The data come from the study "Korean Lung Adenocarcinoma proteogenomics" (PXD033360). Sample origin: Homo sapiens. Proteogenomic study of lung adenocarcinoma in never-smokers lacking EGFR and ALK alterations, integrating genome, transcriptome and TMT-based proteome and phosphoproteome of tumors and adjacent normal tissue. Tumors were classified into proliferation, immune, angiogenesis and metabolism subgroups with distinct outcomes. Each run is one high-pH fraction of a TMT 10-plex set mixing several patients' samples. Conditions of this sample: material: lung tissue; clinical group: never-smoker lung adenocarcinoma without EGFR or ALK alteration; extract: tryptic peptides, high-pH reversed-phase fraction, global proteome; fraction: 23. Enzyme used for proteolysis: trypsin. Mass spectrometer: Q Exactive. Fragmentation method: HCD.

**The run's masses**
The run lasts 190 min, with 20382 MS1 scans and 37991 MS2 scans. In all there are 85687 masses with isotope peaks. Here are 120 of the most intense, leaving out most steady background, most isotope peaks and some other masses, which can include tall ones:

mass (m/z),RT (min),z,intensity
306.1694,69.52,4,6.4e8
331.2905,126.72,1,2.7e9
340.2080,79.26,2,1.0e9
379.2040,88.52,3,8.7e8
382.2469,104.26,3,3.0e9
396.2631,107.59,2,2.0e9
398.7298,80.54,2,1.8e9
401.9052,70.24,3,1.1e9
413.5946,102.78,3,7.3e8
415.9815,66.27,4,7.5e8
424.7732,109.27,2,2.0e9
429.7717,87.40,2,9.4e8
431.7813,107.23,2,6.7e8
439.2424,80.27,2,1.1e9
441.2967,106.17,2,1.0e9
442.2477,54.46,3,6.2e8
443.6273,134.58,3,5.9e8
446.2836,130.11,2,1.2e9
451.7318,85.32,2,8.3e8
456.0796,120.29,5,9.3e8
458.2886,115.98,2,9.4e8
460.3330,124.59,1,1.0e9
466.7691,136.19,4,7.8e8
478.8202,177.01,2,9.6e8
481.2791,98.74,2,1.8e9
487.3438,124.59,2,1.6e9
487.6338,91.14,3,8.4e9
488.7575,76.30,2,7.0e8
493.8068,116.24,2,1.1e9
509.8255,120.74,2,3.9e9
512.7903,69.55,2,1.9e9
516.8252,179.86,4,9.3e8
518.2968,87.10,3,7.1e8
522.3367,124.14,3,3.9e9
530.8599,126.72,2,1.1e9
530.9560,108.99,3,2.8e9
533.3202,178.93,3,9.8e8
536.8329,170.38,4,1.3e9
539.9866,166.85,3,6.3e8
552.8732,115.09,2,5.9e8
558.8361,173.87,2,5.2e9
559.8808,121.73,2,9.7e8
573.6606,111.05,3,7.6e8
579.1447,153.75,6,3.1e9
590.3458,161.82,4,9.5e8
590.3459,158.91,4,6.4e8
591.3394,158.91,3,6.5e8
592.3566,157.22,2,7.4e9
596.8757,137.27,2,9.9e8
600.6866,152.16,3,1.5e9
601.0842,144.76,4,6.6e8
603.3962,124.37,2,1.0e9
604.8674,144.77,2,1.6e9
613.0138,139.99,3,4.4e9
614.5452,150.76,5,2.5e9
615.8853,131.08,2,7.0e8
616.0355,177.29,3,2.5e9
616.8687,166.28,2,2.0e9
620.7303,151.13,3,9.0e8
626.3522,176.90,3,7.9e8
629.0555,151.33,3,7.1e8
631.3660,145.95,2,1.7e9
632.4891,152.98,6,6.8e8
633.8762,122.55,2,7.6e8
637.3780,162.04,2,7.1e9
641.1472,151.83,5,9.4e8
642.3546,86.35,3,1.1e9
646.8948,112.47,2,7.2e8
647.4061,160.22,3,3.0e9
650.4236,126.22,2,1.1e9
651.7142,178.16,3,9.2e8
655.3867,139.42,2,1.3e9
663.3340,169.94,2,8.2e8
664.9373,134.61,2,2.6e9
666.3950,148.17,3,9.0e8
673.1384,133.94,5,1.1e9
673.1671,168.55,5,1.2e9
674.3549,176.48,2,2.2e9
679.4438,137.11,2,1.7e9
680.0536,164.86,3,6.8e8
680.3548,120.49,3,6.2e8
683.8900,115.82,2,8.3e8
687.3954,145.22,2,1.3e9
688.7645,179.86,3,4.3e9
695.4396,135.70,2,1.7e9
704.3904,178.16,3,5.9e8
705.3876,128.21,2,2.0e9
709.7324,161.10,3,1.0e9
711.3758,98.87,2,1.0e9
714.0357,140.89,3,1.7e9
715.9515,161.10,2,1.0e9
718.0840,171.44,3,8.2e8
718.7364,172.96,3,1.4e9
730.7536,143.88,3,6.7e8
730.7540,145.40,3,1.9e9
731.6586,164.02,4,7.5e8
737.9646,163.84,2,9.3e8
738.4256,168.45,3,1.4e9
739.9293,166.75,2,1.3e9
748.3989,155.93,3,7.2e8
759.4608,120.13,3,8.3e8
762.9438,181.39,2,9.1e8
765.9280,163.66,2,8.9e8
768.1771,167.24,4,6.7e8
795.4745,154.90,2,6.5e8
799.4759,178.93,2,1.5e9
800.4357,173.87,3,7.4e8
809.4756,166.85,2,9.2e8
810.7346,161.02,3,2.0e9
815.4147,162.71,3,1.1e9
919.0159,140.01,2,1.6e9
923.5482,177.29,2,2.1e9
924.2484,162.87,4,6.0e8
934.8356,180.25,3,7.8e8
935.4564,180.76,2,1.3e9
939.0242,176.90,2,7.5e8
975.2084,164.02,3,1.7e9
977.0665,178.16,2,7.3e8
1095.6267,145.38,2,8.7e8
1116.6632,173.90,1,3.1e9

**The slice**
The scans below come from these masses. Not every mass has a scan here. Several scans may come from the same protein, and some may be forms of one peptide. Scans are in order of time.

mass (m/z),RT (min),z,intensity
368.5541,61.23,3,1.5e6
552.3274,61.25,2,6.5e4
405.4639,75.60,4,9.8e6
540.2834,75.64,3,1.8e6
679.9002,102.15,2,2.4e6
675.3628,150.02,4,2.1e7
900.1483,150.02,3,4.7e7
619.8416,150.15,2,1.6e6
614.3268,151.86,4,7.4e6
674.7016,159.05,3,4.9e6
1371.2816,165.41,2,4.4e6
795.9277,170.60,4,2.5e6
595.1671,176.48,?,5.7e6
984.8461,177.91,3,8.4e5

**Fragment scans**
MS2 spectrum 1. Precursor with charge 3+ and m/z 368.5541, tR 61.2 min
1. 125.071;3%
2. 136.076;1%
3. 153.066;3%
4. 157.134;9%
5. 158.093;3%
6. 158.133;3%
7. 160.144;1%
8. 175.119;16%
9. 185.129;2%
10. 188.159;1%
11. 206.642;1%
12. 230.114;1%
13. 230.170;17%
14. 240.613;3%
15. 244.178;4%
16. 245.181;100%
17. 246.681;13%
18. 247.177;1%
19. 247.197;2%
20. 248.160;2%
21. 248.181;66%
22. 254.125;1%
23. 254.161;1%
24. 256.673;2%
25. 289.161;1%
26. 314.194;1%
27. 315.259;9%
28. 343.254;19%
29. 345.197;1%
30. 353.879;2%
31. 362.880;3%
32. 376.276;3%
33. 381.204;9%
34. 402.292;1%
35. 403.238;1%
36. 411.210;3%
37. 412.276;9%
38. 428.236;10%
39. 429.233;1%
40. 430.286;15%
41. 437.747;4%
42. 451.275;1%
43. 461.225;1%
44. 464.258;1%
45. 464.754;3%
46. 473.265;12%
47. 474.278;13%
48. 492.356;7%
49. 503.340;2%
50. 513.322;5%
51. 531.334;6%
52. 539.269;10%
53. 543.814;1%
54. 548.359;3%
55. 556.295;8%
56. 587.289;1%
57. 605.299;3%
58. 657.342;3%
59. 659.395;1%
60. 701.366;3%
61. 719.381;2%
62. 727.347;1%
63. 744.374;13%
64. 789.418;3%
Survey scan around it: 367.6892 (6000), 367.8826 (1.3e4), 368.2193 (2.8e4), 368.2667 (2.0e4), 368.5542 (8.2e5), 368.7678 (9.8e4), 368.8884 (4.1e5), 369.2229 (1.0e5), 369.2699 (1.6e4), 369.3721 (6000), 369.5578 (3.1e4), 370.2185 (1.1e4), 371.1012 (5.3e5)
Peaks accounted for: y_1-NH3 158.093; y_1 175.119; cleaved tag 230.170; y_2-NH3 314.194; a_1 315.259; b_1 343.254; p-NH3^3 362.880; y_6^2 381.204; a_2 402.292; b_2-H2O 412.276; y_3-NH3 428.236; b_2 430.286; a_3 503.340; b_3-H2O 513.322; b_3 531.334; y_4-NH3 556.295; y_5-NH3 657.342; b_4 659.395; y_6-NH3 744.374
Proposed sequence: [+229.1629]-ISTQNRR 95%

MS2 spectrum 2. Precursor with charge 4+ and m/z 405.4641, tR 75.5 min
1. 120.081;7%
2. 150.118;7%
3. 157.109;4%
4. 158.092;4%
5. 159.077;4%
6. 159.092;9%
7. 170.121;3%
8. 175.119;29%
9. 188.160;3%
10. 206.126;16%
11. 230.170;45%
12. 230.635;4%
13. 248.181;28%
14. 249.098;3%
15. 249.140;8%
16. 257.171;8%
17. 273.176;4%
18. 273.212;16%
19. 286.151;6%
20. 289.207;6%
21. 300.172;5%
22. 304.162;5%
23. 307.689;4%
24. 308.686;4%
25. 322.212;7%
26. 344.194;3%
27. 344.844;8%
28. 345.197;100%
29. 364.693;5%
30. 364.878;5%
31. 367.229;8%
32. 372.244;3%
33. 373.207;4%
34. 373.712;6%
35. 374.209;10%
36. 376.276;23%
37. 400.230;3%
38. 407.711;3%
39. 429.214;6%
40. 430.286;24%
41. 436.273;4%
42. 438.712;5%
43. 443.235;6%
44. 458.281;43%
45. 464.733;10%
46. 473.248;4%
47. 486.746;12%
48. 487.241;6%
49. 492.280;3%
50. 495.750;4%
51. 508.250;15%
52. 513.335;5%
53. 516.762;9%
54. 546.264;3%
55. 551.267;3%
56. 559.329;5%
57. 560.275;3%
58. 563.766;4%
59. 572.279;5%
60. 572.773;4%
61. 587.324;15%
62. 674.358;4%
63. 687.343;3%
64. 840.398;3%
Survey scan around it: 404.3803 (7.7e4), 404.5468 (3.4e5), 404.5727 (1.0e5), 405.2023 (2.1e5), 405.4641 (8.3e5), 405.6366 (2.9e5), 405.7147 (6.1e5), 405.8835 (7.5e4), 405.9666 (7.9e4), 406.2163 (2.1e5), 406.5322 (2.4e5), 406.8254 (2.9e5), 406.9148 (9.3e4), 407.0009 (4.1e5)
Peaks accounted for: y_1-H2O 157.109; y_1-NH3 158.092; internal SA 159.077; y_1 175.119; y_4^3 206.126; cleaved tag 230.170; y_3^2 230.635; y_5^3 249.140; y_2-H2O 286.151; y_4-NH3^2 300.172; y_2 304.162; y_4^2 308.686; y_8^3 344.844; b_1 345.197; y_5-NH3^2 364.693; y_5^2 373.207; y_6-NH3^2 429.214; a_2 430.286; y_3-NH3 443.235; b_2 458.281; y_7-NH3^2 464.733; y_7^2 473.248; y_8-NH3^2 508.250; y_8^2 516.762; a_3 559.329; y_9-H2O^2 572.279; y_9-NH3^2 572.773; b_3 587.324; b_4 674.358
Proposed sequence: [+229.1629]-DLESAEERRER 99%

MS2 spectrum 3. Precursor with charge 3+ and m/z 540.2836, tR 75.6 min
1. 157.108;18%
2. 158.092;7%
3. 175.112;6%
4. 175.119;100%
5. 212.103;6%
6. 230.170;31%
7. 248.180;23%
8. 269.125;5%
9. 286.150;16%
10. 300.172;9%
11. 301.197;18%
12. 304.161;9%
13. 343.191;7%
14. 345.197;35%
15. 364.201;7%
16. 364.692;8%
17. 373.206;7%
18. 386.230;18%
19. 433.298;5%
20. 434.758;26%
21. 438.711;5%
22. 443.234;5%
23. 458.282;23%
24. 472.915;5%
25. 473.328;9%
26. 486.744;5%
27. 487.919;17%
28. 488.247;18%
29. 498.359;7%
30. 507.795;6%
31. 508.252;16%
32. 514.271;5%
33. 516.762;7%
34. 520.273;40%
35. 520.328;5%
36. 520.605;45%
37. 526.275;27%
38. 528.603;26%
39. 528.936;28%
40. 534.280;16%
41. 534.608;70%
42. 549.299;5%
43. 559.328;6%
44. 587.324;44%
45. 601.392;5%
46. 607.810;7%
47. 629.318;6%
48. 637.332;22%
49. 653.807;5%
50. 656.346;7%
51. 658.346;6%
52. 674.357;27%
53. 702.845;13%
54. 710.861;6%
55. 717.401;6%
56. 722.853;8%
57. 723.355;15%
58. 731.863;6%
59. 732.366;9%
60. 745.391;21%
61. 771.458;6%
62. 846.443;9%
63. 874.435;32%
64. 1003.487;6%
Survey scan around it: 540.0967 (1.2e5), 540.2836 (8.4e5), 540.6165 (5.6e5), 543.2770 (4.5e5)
The same neutral mass as scan 2, in a different charge state and at about the same time. Recurring here: scan 2's b_1, b_2, b_3, b_4, y_1, y_2, y_5^2 and y_8^2.
Peaks accounted for: y_1-H2O 157.108; y_1-NH3 158.092; y_1 175.119; cleaved tag 230.170; y_2-H2O 286.150; y_4-NH3^2 300.172; y_2 304.161; b_1 345.197; y_5-H2O^2 364.201; y_5-NH3^2 364.692; y_5^2 373.206; y_3-NH3 443.234; b_2 458.282; y_8-NH3^2 508.252; y_8^2 516.762; p-H2O^3 534.280; p-NH3^3 534.608; a_3 559.328; b_3 587.324; y_10-NH3^2 629.318; b_4-H2O 656.346; b_9^2 658.346; b_4 674.357; a_5 717.401; b_5 745.391; a_6 846.443; b_6 874.435; b_7 1003.487
Proposed sequence: [+229.1629]-DLESAEERRER 99%

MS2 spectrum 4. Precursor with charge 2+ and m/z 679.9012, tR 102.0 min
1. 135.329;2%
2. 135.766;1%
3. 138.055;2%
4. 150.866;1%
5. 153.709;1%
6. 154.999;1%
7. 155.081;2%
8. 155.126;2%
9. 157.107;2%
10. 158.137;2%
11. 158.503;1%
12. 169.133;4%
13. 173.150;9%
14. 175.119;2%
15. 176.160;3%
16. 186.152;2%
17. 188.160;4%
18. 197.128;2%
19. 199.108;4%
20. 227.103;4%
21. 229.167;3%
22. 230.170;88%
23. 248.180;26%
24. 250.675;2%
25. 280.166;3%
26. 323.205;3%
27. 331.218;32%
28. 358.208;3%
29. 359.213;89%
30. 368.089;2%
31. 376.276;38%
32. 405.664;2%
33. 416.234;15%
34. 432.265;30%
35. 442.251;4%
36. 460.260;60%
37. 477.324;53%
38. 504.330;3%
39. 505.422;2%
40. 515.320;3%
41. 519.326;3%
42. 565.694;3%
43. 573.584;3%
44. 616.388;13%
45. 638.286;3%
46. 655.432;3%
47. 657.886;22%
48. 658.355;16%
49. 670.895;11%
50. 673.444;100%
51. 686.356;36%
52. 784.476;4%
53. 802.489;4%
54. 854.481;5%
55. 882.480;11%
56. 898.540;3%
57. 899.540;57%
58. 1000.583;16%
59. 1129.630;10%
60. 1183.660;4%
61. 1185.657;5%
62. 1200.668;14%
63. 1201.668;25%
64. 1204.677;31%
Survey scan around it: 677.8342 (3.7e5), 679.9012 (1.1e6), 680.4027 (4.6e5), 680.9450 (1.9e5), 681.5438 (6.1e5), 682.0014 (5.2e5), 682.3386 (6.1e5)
Peaks accounted for: internal PV-CO 169.133; internal PV 197.128; internal TP 199.108; internal PE 227.103; cleaved tag 230.170; a_1 331.218; b_1 359.213; y_1 376.276; a_2 432.265; b_2-H2O 442.251; b_2 460.260; y_2 477.324; y_4-H2O 655.432; p-H2O^2 670.895; y_4 673.444; b_4 686.356; y_5-H2O 784.476; y_5 802.489; a_6 854.481; b_6 882.480; y_6 899.540; y_7 1000.583
Proposed sequence: [+229.1629]-ETPEPVTK[+229.1629] 99%

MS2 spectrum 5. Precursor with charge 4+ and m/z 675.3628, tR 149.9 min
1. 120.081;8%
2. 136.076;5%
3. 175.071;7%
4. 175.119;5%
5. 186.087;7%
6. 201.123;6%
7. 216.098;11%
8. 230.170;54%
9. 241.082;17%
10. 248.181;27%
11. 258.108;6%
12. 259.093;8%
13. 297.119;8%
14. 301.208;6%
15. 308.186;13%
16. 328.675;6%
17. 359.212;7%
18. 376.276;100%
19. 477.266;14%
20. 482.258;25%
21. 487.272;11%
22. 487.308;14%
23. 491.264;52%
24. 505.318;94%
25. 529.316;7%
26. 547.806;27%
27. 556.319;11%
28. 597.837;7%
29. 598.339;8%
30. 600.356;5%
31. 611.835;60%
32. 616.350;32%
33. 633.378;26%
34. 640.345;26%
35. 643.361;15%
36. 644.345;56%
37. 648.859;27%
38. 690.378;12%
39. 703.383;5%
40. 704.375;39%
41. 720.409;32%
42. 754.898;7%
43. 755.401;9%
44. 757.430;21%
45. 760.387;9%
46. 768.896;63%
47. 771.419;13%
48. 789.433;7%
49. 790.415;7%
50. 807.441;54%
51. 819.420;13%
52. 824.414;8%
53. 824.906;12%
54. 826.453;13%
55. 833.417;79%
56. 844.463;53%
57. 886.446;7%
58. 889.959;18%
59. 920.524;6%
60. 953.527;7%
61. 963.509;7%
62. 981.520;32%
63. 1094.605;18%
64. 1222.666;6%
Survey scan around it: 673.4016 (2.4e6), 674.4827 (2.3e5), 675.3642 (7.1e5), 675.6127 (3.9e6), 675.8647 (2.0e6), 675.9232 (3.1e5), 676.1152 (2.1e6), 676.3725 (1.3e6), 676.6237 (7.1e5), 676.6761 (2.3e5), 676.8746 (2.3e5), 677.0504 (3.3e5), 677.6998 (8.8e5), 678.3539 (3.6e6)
Peaks accounted for: internal SS 175.071; internal QG 186.087; internal IS 201.123; internal SQ 216.098; cleaved tag 230.170; internal EE-H2O 241.082; internal QE 258.108; internal EE 259.093; y_3-H2O^2 308.186; b_1 359.212; y_1 376.276; b_7-H2O^2 482.258; y_2-H2O 487.308; b_7^2 491.264; y_2 505.318; b_3 529.316; b_8^2 547.806; b_9^2 611.835; y_3-NH3 616.350; y_3 633.378; b_10^2 640.345; b_4 644.345; y_4-NH3 703.383; b_11^2 704.375; y_4 720.409; b_5 757.430; b_12-NH3^2 760.387; b_12^2 768.896; y_5-H2O 789.433; y_5-NH3 790.415; y_5 807.441; b_13-H2O^2 824.414; b_13-NH3^2 824.906; b_6-H2O 826.453; b_13^2 833.417; b_6 844.463; b_14^2 889.959; y_6 920.524; a_7 953.527; b_7-H2O 963.509; b_7 981.520; b_8 1094.605; b_9 1222.666
Proposed sequence: [+229.1629]-EGLDISHLQGQEELLSSQEK[+229.1629] 99%

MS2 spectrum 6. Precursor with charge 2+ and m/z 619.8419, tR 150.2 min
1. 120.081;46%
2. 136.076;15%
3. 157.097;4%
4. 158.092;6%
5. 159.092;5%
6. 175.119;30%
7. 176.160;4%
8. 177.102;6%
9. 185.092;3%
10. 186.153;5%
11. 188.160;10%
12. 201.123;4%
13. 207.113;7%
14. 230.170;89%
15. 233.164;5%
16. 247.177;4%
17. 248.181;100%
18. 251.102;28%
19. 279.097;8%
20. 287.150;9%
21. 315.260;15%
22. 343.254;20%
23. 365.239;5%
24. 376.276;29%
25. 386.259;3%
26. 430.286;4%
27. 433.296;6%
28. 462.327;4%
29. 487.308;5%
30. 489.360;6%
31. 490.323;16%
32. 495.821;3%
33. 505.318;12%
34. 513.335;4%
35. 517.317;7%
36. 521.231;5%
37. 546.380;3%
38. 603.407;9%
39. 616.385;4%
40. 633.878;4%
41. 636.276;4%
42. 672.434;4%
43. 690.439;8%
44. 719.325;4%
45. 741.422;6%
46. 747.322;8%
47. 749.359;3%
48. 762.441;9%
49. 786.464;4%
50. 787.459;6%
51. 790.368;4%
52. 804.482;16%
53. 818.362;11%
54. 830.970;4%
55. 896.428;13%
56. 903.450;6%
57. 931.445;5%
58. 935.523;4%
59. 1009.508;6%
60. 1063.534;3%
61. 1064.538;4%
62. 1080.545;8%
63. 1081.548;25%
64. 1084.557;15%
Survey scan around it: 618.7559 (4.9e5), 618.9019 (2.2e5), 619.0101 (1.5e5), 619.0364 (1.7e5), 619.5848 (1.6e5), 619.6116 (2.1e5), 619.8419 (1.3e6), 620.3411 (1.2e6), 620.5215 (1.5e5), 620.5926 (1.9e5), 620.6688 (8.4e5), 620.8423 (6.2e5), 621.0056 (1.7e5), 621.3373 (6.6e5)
Peaks accounted for: immonium F 120.081; y_1-NH3 158.092; y_1 175.119; cleaved tag 230.170; a_1 315.260; b_1 343.254; a_2 462.327; b_2 490.323; b_3 603.407; y_5 636.276; b_4-H2O 672.434; b_4 690.439; y_6 749.359; b_5-H2O 786.464; b_5-NH3 787.459; b_5 804.482; y_7 896.428; b_6 935.523
Proposed sequence: [+229.1629]-LFLSNMER 99%

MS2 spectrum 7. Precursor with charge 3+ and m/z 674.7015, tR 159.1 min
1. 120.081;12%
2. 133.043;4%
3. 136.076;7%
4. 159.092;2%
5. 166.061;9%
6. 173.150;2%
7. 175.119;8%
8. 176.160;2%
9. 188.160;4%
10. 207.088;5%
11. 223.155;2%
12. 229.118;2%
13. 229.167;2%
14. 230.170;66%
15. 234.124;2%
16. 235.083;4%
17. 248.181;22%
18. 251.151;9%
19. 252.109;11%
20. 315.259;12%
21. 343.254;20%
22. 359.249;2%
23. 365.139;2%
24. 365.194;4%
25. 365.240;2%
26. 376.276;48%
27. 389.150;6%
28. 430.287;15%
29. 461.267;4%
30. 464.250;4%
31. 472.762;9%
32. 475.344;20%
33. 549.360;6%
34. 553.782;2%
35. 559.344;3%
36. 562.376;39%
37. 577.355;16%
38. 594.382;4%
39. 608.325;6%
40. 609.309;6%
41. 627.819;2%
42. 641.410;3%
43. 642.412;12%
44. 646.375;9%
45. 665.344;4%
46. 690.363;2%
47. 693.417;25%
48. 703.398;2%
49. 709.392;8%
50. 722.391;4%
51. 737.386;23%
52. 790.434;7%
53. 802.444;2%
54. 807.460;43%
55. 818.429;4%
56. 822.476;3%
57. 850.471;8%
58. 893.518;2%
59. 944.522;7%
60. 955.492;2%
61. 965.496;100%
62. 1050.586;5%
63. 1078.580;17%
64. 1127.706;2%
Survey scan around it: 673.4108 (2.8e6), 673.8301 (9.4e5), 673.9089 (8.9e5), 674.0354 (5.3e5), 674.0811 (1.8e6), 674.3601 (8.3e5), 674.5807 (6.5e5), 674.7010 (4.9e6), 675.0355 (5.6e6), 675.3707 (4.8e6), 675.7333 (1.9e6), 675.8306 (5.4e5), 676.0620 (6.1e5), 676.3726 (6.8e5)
Peaks accounted for: immonium F 120.081; immonium C(cam) 133.043; internal IH-CO 223.155; internal LD 229.118; cleaved tag 230.170; internal IH 251.151; internal HN 252.109; a_1 315.259; b_1 343.254; y_1-NH3 359.249; internal IHN 365.194; y_1 376.276; internal C[+57.0215]LD 389.150; b_2 430.287; y_6-NH3^2 464.250; y_6^2 472.762; y_2 475.344; a_3 549.360; b_3-H2O 559.344; y_3 562.376; b_3 577.355; b_8^2 608.325; b_9^2 665.344; y_4 693.417; a_4 709.392; b_4 737.386; y_5-NH3 790.434; y_5 807.460; a_5 822.476; b_5 850.471; y_6 944.522; b_6 965.496; a_7 1050.586; b_7 1078.580
Proposed sequence: [+229.1629]-ISFC[+57.0215]LDIHNMSVK[+229.1629] 99%

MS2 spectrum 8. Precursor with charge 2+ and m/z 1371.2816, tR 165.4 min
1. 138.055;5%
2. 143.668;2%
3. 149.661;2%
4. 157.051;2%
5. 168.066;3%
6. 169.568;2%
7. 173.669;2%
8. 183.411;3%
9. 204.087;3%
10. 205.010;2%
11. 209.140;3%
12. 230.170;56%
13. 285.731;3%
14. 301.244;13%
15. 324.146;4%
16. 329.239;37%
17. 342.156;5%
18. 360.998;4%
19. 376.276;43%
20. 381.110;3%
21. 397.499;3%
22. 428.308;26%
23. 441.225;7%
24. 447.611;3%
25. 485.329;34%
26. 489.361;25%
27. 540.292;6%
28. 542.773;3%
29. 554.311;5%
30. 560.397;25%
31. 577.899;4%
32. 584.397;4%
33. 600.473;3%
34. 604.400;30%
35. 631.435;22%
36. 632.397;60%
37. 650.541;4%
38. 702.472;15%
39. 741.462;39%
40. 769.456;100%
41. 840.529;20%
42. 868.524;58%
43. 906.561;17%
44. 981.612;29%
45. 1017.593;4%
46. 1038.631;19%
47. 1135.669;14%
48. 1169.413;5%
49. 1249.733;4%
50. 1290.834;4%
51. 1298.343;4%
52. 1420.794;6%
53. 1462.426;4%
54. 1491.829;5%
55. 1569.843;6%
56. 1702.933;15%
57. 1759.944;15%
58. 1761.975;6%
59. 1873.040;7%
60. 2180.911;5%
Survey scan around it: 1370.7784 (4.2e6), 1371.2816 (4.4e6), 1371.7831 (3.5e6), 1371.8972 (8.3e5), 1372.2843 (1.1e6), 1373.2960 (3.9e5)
Peaks accounted for: cleaved tag 230.170; a_1 301.244; b_1 329.239; internal GFH 342.156; y_1 376.276; b_2 428.308; internal VGFH 441.225; b_3 485.329; y_2 489.361; y_3 560.397; a_4 604.400; y_4 631.435; b_4 632.397; y_5 702.472; a_5 741.462; b_5 769.456; a_6 840.529; b_6 868.524; y_7 906.561; b_7 981.612; y_8-NH3 1017.593; b_8 1038.631; b_10 1249.733; y_12 1420.794; y_13 1491.829; y_15 1702.933; y_16 1759.944; y_17 1873.040
Proposed sequence: [+229.1629]-VVGFHVLGPNAGEVTQGFAAALK[+229.1629] selected as M+1 99%

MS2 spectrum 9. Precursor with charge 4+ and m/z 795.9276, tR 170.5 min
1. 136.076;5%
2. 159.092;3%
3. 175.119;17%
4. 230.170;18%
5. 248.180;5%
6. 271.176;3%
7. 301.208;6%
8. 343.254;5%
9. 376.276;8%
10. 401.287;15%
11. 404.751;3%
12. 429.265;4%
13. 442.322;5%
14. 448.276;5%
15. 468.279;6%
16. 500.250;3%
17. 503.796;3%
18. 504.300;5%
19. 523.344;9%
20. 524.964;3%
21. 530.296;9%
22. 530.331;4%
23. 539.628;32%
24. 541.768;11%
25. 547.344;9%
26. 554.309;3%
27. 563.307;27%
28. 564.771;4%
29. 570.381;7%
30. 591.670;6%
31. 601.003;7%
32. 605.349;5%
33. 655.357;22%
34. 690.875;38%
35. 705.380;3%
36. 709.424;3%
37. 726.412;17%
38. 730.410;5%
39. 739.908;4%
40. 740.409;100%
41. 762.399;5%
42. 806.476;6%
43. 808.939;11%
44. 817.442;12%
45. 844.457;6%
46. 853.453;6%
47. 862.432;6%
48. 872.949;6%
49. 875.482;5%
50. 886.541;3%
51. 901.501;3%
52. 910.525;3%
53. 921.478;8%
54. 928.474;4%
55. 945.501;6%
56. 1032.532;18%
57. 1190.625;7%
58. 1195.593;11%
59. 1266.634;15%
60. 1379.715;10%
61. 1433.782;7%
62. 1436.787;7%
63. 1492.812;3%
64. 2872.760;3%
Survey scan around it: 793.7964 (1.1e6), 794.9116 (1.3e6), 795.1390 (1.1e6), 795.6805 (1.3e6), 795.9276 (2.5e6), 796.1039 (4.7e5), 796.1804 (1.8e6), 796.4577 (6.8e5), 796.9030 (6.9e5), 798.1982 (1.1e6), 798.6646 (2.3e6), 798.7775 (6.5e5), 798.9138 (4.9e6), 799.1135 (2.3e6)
Peaks accounted for: immonium Y 136.076; y_1 175.119; cleaved tag 230.170; y_2-NH3 271.176; b_1 343.254; y_3 401.287; b_2 442.322; y_4 530.331; b_12^3 539.628; b_13^3 563.307; b_3 570.381; b_14^3 601.003; b_9^2 655.357; b_10^2 690.875; y_6 730.410; b_11^2 740.409; b_12^2 808.939; y_7 817.442; b_13^2 844.457; b_6 910.525; y_8-NH3 928.474; y_8 945.501; y_9 1032.532; y_10 1195.593; y_11 1266.634; y_12 1379.715; y_13 1492.812
Proposed sequence: [+229.1629]-LVQPQDRQDAVHAILAYSQSAEELLR selected as M+1 99%

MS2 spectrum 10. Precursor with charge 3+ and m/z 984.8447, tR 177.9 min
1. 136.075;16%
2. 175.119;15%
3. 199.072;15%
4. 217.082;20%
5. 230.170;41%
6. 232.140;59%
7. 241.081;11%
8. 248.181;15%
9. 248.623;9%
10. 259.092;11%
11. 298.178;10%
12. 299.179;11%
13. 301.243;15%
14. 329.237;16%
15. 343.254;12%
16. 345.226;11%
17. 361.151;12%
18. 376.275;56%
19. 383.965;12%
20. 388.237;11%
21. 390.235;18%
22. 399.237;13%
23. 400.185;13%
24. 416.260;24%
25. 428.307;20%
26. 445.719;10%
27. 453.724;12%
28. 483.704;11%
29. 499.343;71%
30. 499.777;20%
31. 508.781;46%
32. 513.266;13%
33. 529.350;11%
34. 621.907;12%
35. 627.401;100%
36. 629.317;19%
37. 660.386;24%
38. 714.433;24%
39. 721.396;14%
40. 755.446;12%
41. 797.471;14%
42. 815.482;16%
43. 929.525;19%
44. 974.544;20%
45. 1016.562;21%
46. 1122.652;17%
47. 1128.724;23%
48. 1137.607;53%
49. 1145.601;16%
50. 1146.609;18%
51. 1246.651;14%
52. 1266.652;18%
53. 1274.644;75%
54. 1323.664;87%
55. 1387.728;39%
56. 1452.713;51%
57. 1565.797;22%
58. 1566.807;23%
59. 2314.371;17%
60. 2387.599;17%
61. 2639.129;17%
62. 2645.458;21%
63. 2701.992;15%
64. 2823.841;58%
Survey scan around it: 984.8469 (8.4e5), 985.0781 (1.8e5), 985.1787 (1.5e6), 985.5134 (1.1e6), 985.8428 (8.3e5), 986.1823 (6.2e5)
Peaks accounted for: immonium Y 136.075; y_1 175.119; internal SE-H2O 199.072; internal SE 217.082; cleaved tag 230.170; y_2 232.140; internal EE-H2O 241.081; internal EE 259.092; a_1 301.243; b_1 329.237; y_3 345.226; y_4-NH3 399.237; y_4 416.260; b_2 428.307; b_3 499.343; y_5 529.350; b_4 627.401; y_6 660.386; b_5 714.433; b_6-H2O 797.471; b_6 815.482; b_7 929.525; y_9 974.544; b_8 1016.562; y_10 1137.607; b_9 1145.601; b_9 M+1 1146.609; a_10 1246.651; y_11 1266.652; b_10 1274.644; y_12 1323.664; b_11 1387.728; y_13 1452.713; y_14 1565.797; y_14 M+1 1566.807
Proposed sequence: [+229.1629]-VVAQSTNSEEIIEGEYNTVMLAIGR 99%

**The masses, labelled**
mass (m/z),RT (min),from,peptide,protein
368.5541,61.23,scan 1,[+229.1629]-ISTQNRR,PSMD3
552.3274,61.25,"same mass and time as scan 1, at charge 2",[+229.1629]-ISTQNRR,PSMD3
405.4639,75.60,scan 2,[+229.1629]-DLESAEERRER,PSMD3
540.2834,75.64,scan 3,[+229.1629]-DLESAEERRER,PSMD3
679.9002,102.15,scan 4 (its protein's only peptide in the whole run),[+229.1629]-ETPEPVTK[+229.1629],C3orf38 (rests on one peptide)
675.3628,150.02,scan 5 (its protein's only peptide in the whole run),[+229.1629]-EGLDISHLQGQEELLSSQEK[+229.1629],SLC12A2 (rests on one peptide)
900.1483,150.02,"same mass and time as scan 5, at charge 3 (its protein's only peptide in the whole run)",[+229.1629]-EGLDISHLQGQEELLSSQEK[+229.1629],SLC12A2 (rests on one peptide)
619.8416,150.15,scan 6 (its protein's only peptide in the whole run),[+229.1629]-LFLSNMER,IMPA2 (rests on one peptide)
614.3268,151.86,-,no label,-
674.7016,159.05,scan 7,[+229.1629]-ISFC[+57.0215]LDIHNMSVK[+229.1629],PSMD3
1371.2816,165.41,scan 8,[+229.1629]-VVGFHVLGPNAGEVTQGFAAALK[+229.1629] selected as M+1,TXNRD1
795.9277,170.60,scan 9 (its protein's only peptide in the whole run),[+229.1629]-LVQPQDRQDAVHAILAYSQSAEELLR selected as M+1,C3orf38 (rests on one peptide)
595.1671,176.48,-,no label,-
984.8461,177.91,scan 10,[+229.1629]-VVAQSTNSEEIIEGEYNTVMLAIGR,TXNRD1

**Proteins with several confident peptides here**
- Scans 1, 2, 3 and 7: 3 peptides of 26S proteasome non-ATPase regulatory subunit 3 (PSMD3, O43242). These scans cover residues 195-201, 480-492 and 504-514 of its 534 residues.
- Scans 4 and 9: 2 peptides of Uncharacterized protein C3orf38 (C3orf38, Q5JPI3). These scans cover residues 37-62 and 109-116 of its 329 residues.
- Scans 8 and 10: 2 peptides of Thioredoxin reductase 1, cytoplasmic (TXNRD1, Q16881). These scans cover residues 419-443 and 585-607 of its 649 residues.